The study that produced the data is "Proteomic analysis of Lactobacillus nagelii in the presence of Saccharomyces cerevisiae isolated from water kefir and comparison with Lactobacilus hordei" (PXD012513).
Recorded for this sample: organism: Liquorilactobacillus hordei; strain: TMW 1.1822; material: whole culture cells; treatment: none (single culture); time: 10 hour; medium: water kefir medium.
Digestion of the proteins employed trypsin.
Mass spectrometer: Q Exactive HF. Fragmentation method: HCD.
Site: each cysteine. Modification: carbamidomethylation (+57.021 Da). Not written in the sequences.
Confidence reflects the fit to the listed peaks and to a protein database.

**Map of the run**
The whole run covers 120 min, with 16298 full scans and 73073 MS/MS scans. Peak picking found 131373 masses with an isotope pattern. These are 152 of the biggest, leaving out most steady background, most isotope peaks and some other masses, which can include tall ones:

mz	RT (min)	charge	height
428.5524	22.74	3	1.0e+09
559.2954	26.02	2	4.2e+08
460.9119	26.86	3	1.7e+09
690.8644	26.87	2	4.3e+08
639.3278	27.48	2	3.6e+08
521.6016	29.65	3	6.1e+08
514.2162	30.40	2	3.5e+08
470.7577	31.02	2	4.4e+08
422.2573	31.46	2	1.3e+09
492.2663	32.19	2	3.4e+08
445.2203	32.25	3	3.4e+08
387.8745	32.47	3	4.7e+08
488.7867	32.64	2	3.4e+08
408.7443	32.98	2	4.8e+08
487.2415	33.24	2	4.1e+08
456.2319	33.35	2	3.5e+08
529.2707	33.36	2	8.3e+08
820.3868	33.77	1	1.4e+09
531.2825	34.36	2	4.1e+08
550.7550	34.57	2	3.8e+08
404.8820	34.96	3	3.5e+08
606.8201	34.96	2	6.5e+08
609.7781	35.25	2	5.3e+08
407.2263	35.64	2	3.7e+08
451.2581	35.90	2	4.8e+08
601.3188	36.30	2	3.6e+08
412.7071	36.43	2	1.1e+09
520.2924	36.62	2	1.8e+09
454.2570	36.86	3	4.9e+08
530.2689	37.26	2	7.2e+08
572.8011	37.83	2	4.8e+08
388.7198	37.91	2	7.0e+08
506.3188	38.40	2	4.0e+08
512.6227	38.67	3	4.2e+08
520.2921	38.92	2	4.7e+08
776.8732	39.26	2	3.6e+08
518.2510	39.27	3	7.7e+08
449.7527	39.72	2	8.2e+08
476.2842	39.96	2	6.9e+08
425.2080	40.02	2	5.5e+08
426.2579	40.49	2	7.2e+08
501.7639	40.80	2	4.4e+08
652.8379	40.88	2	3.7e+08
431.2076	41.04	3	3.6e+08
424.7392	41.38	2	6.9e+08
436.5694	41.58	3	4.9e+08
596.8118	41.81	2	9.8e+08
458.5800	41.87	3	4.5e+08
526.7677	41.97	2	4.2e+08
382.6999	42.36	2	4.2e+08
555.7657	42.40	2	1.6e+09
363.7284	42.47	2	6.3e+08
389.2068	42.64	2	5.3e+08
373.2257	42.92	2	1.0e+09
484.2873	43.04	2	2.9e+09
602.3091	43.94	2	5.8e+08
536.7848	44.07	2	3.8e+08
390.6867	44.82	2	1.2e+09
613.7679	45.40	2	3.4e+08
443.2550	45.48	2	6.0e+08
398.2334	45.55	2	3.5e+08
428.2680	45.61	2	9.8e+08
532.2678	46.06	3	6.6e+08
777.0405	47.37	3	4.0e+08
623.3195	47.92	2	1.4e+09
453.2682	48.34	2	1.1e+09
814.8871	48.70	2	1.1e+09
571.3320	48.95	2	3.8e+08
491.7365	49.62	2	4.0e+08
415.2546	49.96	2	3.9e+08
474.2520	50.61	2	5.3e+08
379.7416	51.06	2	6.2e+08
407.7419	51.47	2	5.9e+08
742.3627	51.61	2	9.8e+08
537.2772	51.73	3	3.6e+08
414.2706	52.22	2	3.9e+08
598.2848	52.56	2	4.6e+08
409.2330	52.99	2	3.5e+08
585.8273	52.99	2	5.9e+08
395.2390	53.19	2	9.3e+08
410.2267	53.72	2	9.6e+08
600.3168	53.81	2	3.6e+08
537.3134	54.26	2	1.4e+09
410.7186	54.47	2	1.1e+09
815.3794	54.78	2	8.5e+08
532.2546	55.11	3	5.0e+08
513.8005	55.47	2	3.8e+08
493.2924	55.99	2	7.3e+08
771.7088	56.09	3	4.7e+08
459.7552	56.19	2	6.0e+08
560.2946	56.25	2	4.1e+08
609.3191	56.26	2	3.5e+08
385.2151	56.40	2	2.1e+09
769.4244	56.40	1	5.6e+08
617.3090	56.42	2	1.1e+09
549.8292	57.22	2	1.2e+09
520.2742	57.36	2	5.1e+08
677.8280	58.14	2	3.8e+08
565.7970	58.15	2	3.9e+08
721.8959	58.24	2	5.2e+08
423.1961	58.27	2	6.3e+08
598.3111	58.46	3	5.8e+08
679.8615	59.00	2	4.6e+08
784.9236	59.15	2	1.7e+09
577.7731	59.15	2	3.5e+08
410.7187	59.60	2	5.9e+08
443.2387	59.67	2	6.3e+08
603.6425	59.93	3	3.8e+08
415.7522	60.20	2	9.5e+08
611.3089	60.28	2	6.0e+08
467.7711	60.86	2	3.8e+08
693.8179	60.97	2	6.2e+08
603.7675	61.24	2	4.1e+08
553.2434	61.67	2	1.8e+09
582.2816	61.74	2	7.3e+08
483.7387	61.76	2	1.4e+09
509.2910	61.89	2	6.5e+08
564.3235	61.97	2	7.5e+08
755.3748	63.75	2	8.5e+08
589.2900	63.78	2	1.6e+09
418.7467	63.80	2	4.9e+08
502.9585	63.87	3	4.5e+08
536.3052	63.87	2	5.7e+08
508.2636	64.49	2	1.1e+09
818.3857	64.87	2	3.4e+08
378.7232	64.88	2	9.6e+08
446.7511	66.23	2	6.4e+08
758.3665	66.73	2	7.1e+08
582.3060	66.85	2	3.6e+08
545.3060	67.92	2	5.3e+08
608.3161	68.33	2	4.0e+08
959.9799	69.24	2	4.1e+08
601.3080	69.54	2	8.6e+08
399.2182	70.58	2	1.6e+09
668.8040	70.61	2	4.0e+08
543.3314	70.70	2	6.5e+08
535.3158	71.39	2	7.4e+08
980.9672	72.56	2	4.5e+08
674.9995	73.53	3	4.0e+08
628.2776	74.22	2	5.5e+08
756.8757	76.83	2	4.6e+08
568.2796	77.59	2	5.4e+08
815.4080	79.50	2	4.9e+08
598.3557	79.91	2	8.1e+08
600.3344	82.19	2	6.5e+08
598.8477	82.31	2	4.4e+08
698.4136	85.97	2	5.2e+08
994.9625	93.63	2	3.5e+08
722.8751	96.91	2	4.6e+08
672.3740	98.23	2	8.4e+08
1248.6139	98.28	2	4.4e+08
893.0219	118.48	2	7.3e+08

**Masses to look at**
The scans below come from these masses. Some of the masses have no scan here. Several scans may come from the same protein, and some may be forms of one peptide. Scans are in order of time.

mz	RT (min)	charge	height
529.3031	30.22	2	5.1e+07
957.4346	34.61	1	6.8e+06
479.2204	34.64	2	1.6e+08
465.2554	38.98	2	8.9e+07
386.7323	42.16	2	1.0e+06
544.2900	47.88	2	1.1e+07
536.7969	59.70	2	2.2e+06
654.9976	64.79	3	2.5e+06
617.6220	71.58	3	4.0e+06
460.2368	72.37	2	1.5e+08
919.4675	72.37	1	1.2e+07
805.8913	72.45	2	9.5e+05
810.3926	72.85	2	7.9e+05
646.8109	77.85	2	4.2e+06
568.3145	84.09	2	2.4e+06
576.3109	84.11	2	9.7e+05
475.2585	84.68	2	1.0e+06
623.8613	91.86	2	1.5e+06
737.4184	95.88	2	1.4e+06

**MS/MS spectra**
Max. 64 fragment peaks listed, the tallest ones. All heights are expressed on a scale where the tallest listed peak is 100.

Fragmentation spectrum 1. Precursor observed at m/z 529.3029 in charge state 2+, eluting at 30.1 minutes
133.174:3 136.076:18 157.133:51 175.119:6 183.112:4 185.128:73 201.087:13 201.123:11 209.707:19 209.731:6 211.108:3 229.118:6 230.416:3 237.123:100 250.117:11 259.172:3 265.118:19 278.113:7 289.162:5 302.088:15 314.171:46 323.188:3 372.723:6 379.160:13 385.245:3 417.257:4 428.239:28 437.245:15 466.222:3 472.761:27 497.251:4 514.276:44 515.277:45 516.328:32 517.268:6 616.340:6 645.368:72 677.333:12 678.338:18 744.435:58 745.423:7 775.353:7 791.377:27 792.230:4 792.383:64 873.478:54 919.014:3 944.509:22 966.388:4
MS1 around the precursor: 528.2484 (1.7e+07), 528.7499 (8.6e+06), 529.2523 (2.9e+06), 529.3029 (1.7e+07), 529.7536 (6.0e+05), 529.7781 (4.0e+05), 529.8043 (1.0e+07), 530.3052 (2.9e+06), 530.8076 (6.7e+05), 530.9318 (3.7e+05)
Peak labels: a2 = 157.13, b2 = 185.13, int. AE = 201.09, int. EV-28 = 201.12, int. EV-18 = 211.11, int. EV = 229.12, b3 = 314.17, y5^2+ = 323.19, y6^2+ = 372.72, y3 = 417.26, y7-18^2+ = 428.24, y7^2+ = 437.25, y8^2+ = 472.76, y4 = 516.33, y5 = 645.37, y6 = 744.44, y7 = 873.48, y8 = 944.51
First choice: LAEVEVNRK, probability 99%
From: Large ribosomal subunit protein bL20 (rplT, A0A3S6QQ13, Liquorilactobacillus hordei)
Probably mixed in: TYNYPQNR/2 at m/z 528.25, with y1 = 175.12, b2 = 265.12, y2 = 289.16, b3 = 379.16, y4 = 514.28, y5 = 677.33, y6 = 791.38

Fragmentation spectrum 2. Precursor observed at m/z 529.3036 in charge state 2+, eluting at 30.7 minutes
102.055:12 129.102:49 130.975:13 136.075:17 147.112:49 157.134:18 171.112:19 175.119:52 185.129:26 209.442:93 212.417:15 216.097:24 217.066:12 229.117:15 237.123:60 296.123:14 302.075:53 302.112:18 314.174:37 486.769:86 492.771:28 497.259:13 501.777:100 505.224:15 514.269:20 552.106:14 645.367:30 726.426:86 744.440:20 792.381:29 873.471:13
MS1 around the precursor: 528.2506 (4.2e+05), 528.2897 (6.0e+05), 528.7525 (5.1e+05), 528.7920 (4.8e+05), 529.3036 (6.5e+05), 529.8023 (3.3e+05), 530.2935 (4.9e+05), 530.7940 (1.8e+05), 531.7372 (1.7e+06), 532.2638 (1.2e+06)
Same precursor as scan 1. The peaks in common include scan 1's b2, b3, y5, y6 and y7.
Peak labels: E immonium = 102.06, y1-18 = 129.10, y1 = 147.11, a2 = 157.13, b2 = 185.13, b3 = 314.17, y5 = 645.37, y6-18 = 726.43, y6 = 744.44, y7 = 873.47
First choice: LAEVEVNRK, probability 98%
From: Large ribosomal subunit protein bL20 (rplT, A0A3S6QQ13, Liquorilactobacillus hordei)

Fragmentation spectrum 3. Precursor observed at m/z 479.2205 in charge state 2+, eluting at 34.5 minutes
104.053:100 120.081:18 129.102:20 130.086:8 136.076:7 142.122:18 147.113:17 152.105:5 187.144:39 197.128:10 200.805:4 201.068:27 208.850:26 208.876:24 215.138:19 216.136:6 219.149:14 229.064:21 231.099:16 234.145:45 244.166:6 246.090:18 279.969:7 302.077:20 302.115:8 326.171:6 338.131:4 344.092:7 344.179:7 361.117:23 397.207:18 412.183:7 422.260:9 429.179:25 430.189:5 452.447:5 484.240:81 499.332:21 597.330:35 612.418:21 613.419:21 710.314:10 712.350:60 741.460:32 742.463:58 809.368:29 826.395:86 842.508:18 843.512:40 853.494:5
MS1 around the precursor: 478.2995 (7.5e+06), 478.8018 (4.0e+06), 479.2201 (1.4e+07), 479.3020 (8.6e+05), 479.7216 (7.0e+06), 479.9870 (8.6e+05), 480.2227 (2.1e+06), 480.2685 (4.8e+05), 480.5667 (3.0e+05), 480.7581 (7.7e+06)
Peak labels: M immonium = 104.05, y1-18 = 129.10, y1-17 = 130.09, Y immonium = 136.08, y1 = 147.11, y2-18 = 216.14, b2-17 = 229.06, y2 = 234.15, b2 = 246.09, b3-17 = 344.09, b3 = 361.12, y3 = 397.21, y4 = 484.24, y6 = 712.35, y7-17 = 809.37, y7 = 826.40
First choice: MNDISYSK, probability 99%
From: Large ribosomal subunit protein bL20 (rplT, A0A3S6QQ13, Liquorilactobacillus hordei)

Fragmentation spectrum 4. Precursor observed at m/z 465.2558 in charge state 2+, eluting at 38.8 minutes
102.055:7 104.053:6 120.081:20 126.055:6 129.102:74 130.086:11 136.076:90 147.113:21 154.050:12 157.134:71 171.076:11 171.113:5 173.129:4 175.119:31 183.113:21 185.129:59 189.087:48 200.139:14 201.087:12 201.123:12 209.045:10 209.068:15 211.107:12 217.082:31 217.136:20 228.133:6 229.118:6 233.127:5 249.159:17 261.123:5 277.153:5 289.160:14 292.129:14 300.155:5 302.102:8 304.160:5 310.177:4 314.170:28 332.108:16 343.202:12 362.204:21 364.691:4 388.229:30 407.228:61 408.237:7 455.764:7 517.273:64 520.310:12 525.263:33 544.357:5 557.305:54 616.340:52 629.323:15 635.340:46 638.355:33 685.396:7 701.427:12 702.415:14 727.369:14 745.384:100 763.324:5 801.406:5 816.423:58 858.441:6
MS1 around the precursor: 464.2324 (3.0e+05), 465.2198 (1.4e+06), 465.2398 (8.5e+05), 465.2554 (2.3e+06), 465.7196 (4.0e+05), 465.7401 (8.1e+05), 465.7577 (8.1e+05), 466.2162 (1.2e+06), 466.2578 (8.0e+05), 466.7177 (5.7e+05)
Compared with scan 1, the neutral mass is about 128.09 Da lighter. Shared peaks include scan 1's b2 and b3. Shifted by that mass: that scan's y3 to 289.16 (y2 here), y4 to 388.23 (y3 here), y5 to 517.27 (y4 here), y6 to 616.34 (y5 here), y7 to 745.38 (y6 here).
Peak labels: E immonium = 102.06, a2 = 157.13, y1 = 175.12, b2 = 185.13, y2 = 289.16, int. AEV = 300.16, b3 = 314.17, y3 = 388.23, y4 = 517.27, y5 = 616.34, y6-18 = 727.37, y6 = 745.38, y7 = 816.42
First choice: LAEVEVNR, probability 99%
From: Large ribosomal subunit protein bL20 (rplT, A0A3S6QQ13, Liquorilactobacillus hordei)

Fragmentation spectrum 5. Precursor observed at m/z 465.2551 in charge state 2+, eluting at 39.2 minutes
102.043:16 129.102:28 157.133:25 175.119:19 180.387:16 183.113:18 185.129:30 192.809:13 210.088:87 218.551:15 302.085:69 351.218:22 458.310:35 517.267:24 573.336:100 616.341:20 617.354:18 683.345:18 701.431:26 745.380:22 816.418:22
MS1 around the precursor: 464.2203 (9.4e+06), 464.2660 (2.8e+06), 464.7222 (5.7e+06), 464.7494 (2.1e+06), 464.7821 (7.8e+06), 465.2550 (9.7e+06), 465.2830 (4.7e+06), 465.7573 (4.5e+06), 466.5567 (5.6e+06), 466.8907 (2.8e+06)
The same precursor as scan 4 and at about the same time. Shared peaks include scan 4's b2, y1, y4, y5, y6 and y7.
Peak labels: a2 = 157.13, y1 = 175.12, b2 = 185.13, y4 = 517.27, y5 = 616.34, y6 = 745.38, y7 = 816.42
First choice: LAEVEVNR, probability 99%
From: Large ribosomal subunit protein bL20 (rplT, A0A3S6QQ13, Liquorilactobacillus hordei)

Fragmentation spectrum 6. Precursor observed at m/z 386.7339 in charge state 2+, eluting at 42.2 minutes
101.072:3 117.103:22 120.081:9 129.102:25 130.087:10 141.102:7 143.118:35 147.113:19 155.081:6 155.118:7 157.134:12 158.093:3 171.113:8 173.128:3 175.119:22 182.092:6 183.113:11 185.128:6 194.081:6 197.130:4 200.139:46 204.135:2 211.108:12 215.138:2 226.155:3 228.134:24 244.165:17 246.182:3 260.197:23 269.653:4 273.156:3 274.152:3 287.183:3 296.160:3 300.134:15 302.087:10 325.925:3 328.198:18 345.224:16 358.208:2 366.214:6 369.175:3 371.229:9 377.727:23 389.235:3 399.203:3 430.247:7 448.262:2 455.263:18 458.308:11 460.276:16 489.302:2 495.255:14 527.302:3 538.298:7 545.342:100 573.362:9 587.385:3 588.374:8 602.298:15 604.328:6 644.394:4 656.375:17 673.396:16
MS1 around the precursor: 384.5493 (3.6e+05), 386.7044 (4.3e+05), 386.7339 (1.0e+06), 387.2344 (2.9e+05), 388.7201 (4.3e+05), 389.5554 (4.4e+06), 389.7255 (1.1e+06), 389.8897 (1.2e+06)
Peak labels: Q immonium = 101.07, int. IG-28 = 143.12, y1-17 = 158.09, int. IG = 171.11, y1 = 175.12, a2 = 200.14, b2-17 = 211.11, b2 = 228.13, y3-17 = 328.20, y3 = 345.22, int. SIGL = 371.23, y4 = 458.31, y5 = 545.34, y6-17 = 656.38, y6 = 673.40
First choice: VQSIGLR, probability 85%
From: Ribosomal protein L11 methyltransferase (prmA, A0A3S6QPD0, Liquorilactobacillus hordei)

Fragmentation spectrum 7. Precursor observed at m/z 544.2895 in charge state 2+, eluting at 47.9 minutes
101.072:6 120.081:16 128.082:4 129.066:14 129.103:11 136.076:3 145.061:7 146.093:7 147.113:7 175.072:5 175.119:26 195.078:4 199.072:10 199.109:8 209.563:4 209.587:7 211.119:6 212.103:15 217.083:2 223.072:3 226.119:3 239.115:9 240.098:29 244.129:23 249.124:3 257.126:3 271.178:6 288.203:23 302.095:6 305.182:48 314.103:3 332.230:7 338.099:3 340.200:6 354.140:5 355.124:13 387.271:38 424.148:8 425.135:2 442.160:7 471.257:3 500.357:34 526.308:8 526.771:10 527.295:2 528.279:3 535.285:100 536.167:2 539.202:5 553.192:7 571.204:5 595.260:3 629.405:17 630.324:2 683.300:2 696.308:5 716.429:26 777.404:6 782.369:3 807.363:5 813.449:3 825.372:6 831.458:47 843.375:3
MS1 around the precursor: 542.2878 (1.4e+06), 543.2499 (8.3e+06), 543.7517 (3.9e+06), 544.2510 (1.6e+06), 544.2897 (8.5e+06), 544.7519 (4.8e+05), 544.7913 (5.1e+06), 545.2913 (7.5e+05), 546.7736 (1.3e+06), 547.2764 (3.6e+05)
Peak labels: a1 = 101.07, y1 = 175.12, int. SE-18 = 199.07, int. SE = 217.08, b2-18 = 239.12, b2-17 = 240.10, b2 = 257.13, y2-17 = 271.18, y2 = 288.20, b3-18 = 354.14, b3-17 = 355.12, y3 = 387.27, b4-17 = 442.16, y8-18^2+ = 471.26, y4 = 500.36, precursor-18^2+ = 535.29, b5-17 = 571.20, y5 = 629.41, b6-18 = 683.30, y6 = 716.43, b7-18 = 782.37, y7-18 = 813.45, y7 = 831.46
First choice: QQDSEIVIR, probability 99%
From: Ribosomal protein L11 methyltransferase (prmA, A0A3S6QPD0, Liquorilactobacillus hordei)

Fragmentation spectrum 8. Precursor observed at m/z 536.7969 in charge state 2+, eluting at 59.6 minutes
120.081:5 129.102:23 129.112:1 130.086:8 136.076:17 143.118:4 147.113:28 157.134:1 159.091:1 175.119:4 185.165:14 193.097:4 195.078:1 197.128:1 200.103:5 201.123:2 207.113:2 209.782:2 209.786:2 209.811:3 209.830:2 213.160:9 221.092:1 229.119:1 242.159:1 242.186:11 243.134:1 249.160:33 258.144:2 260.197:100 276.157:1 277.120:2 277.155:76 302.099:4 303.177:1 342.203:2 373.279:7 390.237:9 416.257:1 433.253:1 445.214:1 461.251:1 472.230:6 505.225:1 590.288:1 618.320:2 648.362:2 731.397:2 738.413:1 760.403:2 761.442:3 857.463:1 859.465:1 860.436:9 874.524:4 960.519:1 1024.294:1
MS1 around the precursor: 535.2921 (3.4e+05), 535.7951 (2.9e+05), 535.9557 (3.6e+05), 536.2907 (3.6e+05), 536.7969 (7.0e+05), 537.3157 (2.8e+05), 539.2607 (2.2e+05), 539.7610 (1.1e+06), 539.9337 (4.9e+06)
Peak labels: y1-18 = 129.10, y1-17 = 130.09, y1 = 147.11, a2 = 185.17, b2 = 213.16, y2-18 = 258.14, y2 = 276.16, b3 = 342.20, y4 = 505.23, y6 = 731.40, y7 = 860.44
First choice: IVEILNDEK, probability 99%
From: Ribosomal protein L11 methyltransferase (prmA, A0A3S6QPD0, Liquorilactobacillus hordei)

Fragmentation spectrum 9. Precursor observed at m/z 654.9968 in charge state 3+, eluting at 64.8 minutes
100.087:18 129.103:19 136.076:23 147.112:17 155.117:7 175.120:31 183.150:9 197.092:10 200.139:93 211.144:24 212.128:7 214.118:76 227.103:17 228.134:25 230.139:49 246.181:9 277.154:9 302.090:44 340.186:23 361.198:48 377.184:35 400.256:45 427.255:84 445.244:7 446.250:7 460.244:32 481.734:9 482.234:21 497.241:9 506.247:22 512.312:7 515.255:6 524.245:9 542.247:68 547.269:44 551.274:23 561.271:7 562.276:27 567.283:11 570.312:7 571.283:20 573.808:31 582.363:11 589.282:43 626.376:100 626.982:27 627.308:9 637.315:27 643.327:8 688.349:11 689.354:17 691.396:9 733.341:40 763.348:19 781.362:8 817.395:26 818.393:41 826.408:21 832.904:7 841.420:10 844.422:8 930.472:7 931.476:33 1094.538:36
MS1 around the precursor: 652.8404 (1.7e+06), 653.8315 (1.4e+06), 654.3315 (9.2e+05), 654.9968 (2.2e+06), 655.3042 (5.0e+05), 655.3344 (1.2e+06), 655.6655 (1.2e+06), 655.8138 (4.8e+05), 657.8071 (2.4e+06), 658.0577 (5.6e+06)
Peak labels: -
First choice: not identified
A peptide near this m/z would explain some peaks: VNYLEVPSEEK/2 at m/z 653.83, with y1 = 147.11, b2 = 214.12, b3 = 377.18, y5 = 589.28, y6 = 688.35, y7 = 817.40, y8 = 930.47

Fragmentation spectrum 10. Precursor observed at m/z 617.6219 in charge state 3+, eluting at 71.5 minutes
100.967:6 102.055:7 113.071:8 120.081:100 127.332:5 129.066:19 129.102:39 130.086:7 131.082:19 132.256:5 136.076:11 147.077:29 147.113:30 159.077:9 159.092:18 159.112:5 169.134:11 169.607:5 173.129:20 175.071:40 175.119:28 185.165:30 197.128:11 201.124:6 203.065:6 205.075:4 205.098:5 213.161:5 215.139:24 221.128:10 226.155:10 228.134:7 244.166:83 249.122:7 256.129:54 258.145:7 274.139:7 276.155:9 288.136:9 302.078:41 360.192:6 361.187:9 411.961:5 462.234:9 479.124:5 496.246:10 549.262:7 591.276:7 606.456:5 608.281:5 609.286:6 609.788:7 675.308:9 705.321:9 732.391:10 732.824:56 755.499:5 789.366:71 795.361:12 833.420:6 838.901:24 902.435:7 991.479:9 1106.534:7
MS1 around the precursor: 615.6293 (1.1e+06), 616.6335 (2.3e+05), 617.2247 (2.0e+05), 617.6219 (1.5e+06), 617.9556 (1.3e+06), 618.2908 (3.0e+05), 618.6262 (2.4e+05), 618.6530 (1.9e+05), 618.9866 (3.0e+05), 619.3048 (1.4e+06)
Peak labels: E immonium = 102.06, y1-18 = 129.10, y1-17 = 130.09, a2 = 147.08, y1 = 147.11, W immonium = 159.09, b2 = 175.07, b3-18 = 256.13, y2-18 = 258.15, b3 = 274.14, y2 = 276.16, y3 = 462.23, y4 = 591.28, y9-17^2+ = 609.29, y9-17^2+ M+1 = 609.79, y10^2+ = 675.31, y5 = 705.32, y11^2+ = 732.82, y12^2+ = 789.37, y6 = 833.42, y13^2+ = 838.90, y8 = 1106.53
First choice: SSVIDDQSWKNEWEK, probability 99%
From: Ribosomal protein L11 methyltransferase (prmA, A0A3S6QPD0, Liquorilactobacillus hordei)

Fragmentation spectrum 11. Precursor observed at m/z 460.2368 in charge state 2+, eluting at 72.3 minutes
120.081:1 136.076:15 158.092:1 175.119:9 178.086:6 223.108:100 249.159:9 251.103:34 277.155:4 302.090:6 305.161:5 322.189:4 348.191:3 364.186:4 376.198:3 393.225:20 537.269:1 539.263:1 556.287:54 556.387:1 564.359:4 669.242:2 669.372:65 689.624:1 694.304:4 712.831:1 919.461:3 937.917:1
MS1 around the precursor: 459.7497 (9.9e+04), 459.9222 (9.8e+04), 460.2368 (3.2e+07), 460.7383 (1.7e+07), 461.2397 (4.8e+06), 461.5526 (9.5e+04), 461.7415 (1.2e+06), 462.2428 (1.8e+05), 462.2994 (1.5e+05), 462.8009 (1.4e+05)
Peak labels: F immonium = 120.08, Y immonium = 136.08, y1-17 = 158.09, y1 = 175.12, a2 = 223.11, int. YL-28 = 249.16, b2 = 251.10, int. YL = 277.16, y2-17 = 305.16, y2 = 322.19, int. LYA = 348.19, b3 = 364.19, y3-17 = 376.20, y3 = 393.23, y4-17 = 539.26, y4 = 556.29, y5 = 669.37, precursor = 919.46
First choice: SYLYAFR, probability 99%
From: Large ribosomal subunit protein bL20 (rplT, A0A3S6QQ13, Liquorilactobacillus hordei)

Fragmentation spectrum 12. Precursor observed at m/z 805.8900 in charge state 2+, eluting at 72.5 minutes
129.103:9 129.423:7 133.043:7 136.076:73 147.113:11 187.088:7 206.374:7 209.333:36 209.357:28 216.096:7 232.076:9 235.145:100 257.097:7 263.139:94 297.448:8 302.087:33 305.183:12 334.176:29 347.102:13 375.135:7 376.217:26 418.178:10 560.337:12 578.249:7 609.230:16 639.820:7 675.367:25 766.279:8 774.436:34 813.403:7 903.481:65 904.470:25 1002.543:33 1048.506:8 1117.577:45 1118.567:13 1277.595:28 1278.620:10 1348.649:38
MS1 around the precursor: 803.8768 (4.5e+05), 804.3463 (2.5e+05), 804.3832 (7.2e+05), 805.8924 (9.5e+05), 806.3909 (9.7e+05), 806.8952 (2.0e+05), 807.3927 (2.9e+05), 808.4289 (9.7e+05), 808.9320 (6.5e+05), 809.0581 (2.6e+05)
Peak labels: y1-18 = 129.10, C(cam) immonium = 133.04, Y immonium = 136.08, y1 = 147.11, int. AC = 232.08, a2 = 235.15, b2 = 263.14, y3 = 305.18, b3 = 334.18, int. ACD = 347.10, int. CDV = 375.14, y4 = 376.22, y6 = 560.34, b5 = 609.23, y7 = 675.37, y8 = 774.44, y9 = 903.48, y10 = 1002.54, y11 = 1117.58, y12 = 1277.60, y13 = 1348.65
First choice: VYACDVEVDAIASAK, probability 99%
From: Ribosomal protein L11 methyltransferase (prmA, A0A3S6QPD0, Liquorilactobacillus hordei)

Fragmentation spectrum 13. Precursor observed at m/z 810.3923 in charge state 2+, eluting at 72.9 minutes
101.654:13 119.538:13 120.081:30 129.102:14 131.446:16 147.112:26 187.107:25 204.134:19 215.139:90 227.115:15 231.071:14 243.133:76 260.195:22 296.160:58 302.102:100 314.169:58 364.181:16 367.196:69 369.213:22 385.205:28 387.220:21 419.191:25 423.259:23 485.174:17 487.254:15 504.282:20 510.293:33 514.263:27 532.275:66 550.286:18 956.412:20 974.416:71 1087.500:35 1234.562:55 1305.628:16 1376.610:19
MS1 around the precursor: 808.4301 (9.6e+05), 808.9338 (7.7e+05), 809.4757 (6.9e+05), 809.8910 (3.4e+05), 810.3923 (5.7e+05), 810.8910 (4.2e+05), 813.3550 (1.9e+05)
Peak labels: -
First choice: no confident match

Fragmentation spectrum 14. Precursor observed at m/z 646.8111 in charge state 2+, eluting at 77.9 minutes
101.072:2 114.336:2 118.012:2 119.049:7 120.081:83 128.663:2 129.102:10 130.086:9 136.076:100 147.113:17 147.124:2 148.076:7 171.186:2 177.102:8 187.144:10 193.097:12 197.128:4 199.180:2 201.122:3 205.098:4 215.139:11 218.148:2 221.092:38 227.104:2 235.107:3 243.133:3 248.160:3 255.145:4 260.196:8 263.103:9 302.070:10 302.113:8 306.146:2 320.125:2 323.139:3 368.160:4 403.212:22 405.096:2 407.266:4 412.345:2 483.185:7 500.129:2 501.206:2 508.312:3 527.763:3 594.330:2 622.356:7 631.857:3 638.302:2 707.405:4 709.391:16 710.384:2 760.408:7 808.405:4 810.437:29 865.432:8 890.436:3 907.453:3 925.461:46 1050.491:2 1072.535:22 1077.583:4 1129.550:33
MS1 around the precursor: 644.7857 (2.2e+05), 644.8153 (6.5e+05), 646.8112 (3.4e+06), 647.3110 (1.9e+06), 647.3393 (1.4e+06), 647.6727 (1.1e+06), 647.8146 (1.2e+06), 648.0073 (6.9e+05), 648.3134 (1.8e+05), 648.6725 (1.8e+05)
Peak labels: F immonium = 120.08, y1-18 = 129.10, y1-17 = 130.09, Y immonium = 136.08, y1 = 147.11, int. GF-28 = 177.10, a2 = 193.10, int. GF = 205.10, b2 = 221.09, int. FD-28 = 235.11, y2 = 260.20, int. FD = 263.10, int. GFD = 320.13, b3 = 368.16, y3 = 407.27, b4 = 483.19, y4 = 508.31, y9-18^2+ = 527.76, y5 = 622.36, precursor-17^2+ = 638.30, y6 = 709.39, y7 = 810.44, y8-18 = 907.45, y8 = 925.46, y9 = 1072.54, y10 = 1129.55
First choice: YGFDTSNTFIK, probability 99%
From: Ribosomal protein L11 methyltransferase (prmA, A0A3S6QPD0, Liquorilactobacillus hordei)

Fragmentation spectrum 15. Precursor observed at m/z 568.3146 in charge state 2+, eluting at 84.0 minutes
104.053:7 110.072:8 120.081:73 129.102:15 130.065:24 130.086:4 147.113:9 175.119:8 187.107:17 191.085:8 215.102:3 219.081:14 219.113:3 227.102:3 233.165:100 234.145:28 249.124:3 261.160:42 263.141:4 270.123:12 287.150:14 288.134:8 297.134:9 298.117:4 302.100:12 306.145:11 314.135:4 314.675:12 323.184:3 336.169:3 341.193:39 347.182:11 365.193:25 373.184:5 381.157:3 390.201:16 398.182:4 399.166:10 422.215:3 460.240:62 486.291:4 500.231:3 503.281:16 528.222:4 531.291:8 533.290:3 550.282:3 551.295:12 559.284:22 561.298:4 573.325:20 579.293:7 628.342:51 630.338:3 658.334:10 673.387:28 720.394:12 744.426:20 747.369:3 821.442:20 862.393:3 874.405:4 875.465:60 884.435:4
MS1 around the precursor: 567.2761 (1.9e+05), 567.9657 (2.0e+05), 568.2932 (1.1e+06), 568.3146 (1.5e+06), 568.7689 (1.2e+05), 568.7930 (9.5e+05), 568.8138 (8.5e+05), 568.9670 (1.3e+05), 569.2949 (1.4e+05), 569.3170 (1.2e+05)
Peak labels: M immonium = 104.05, F immonium = 120.08, y1-18 = 129.10, y1-17 = 130.09, y1 = 147.11, a2 = 233.17, b2 = 261.16, y3 = 390.20, y4 = 503.28, y6 = 673.39, y7 = 744.43, y8 = 875.47
First choice: FIMAGIINEK, probability 99%
From: Ribosomal protein L11 methyltransferase (prmA, A0A3S6QPD0, Liquorilactobacillus hordei)
Probably mixed in: QWTFLPESK/2 at m/z 568.29, with y2 = 234.15, y4 = 460.24, y5 = 573.33, y6 = 720.39, y7 = 821.44

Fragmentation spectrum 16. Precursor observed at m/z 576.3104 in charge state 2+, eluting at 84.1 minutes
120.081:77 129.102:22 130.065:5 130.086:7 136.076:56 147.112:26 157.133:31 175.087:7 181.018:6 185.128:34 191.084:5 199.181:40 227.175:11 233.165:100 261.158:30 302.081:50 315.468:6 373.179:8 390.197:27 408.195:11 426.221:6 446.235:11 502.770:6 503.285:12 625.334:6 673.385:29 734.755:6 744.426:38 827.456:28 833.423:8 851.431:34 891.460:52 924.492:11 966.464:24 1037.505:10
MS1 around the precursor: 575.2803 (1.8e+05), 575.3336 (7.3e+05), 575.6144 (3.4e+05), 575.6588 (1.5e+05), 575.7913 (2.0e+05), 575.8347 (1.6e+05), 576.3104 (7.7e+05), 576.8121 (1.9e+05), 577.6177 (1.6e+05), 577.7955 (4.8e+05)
Relative to scan 15, the neutral mass is about 15.99 Da heavier. Recurring here: scan 15's b2, y1, y3, y4, y6 and y7. Shifted by that mass: that scan's y8 to 891.46.
Peak labels: F immonium = 120.08, y1-18 = 129.10, y1-17 = 130.09, y1 = 147.11, int. II-28 = 199.18, int. II = 227.18, a2 = 233.17, b2 = 261.16, y3 = 390.20, b3 = 408.20, y8^2+ = 446.24, y9^2+ = 502.77, y4 = 503.29, y6 = 673.39, y7 = 744.43, y8-64 = 827.46, y8 = 891.46
First choice: FIM(+15.99)AGIINEK, probability 99%
From: Ribosomal protein L11 methyltransferase (prmA, A0A3S6QPD0, Liquorilactobacillus hordei)

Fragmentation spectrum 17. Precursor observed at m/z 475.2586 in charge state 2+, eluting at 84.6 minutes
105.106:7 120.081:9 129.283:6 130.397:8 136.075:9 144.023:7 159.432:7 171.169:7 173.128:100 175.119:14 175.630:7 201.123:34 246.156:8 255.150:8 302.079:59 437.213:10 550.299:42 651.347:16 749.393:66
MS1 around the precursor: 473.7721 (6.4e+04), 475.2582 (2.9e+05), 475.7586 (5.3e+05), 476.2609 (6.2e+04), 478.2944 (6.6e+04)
Peak labels: F immonium = 120.08, a2 = 173.13, y1 = 175.12, b2 = 201.12, y3 = 437.21, y4 = 550.30, y6 = 749.39
First choice: SLAQLFDR, probability 99%
From: histidine kinase (BSQ49_10240, A0A3S6QWH3, Liquorilactobacillus hordei)

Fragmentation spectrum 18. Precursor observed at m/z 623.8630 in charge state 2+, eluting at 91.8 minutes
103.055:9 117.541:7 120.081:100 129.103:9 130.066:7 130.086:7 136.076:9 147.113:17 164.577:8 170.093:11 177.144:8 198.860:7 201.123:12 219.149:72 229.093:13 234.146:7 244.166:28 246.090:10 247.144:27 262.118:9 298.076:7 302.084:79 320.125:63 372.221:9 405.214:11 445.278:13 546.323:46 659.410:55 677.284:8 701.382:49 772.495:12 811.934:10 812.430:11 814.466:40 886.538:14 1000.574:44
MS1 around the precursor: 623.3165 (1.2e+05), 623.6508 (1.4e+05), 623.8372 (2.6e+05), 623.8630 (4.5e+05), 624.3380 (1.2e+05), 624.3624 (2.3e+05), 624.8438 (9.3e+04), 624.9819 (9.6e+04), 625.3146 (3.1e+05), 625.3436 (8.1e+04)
Peak labels: F immonium = 120.08, y1-18 = 129.10, y1-17 = 130.09, y1 = 147.11, a2 = 219.15, int. NN = 229.09, b2 = 247.14, int. FN = 262.12, y4 = 445.28, y5 = 546.32, y6 = 659.41, y7 = 772.50, y8 = 886.54, y9 = 1000.57
First choice: VFNNLITNALK, probability 99%
From: histidine kinase (BSQ49_10240, A0A3S6QWH3, Liquorilactobacillus hordei)

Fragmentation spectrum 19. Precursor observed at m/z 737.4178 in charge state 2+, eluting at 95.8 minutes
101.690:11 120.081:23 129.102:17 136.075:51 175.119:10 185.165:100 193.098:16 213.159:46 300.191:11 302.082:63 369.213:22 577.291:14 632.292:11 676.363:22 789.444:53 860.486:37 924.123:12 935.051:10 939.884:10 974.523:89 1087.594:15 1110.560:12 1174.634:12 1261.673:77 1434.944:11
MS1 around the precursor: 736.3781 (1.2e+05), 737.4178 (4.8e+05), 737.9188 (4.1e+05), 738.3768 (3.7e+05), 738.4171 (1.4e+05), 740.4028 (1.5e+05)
Peak labels: y1 = 175.12, a2 = 185.17, b2 = 213.16, b3 = 300.19, b4-18 = 369.21, y5 = 577.29, y6 = 676.36, y7 = 789.44, y8 = 860.49, y9 = 974.52, y10 = 1087.59, y11 = 1174.63, y12 = 1261.67
First choice: VISSINALVDSSLR, probability 99%
From: histidine kinase (BSQ49_10240, A0A3S6QWH3, Liquorilactobacillus hordei)

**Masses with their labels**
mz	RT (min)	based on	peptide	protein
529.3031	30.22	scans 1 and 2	LAEVEVNRK	rplT
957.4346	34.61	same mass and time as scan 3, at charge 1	MNDISYSK	rplT
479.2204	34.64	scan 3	MNDISYSK	rplT
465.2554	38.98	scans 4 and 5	LAEVEVNR	rplT
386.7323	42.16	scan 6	VQSIGLR	prmA
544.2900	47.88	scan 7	QQDSEIVIR	prmA
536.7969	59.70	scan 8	IVEILNDEK	prmA
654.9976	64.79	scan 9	unknown	-
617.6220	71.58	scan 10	SSVIDDQSWKNEWEK	prmA
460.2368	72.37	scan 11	SYLYAFR	rplT
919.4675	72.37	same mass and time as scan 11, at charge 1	SYLYAFR	rplT
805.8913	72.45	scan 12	VYACDVEVDAIASAK	prmA
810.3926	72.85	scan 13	unknown	-
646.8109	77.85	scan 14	YGFDTSNTFIK	prmA
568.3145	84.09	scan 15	FIMAGIINEK	prmA
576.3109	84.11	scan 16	FIM(+15.99)AGIINEK	prmA
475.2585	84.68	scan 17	SLAQLFDR	histidine kinase (A0A3S6QWH3)
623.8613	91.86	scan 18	VFNNLITNALK	histidine kinase (A0A3S6QWH3)
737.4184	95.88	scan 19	VISSINALVDSSLR	histidine kinase (A0A3S6QWH3)

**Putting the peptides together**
- Scans 1, 2, 3, 4, 5 and 11: 4 peptides of Large ribosomal subunit protein bL20 (rplT, A0A3S6QQ13, Liquorilactobacillus hordei). These scans cover residues 42-48, 71-78 and 85-93 of its 119 residues.
- Scans 6, 7, 8, 10, 12, 14, 15 and 16: 7 peptides of Ribosomal protein L11 methyltransferase (prmA, A0A3S6QPD0, Liquorilactobacillus hordei). These scans cover residues 74-99, 122-130, 184-198, 254-263 and 271-286 of its 295 residues.
- Scans 17, 18 and 19: 3 peptides of histidine kinase (BSQ49_10240, A0A3S6QWH3, Liquorilactobacillus hordei). These scans cover residues 125-138, 270-280 and 315-322 of its 387 residues.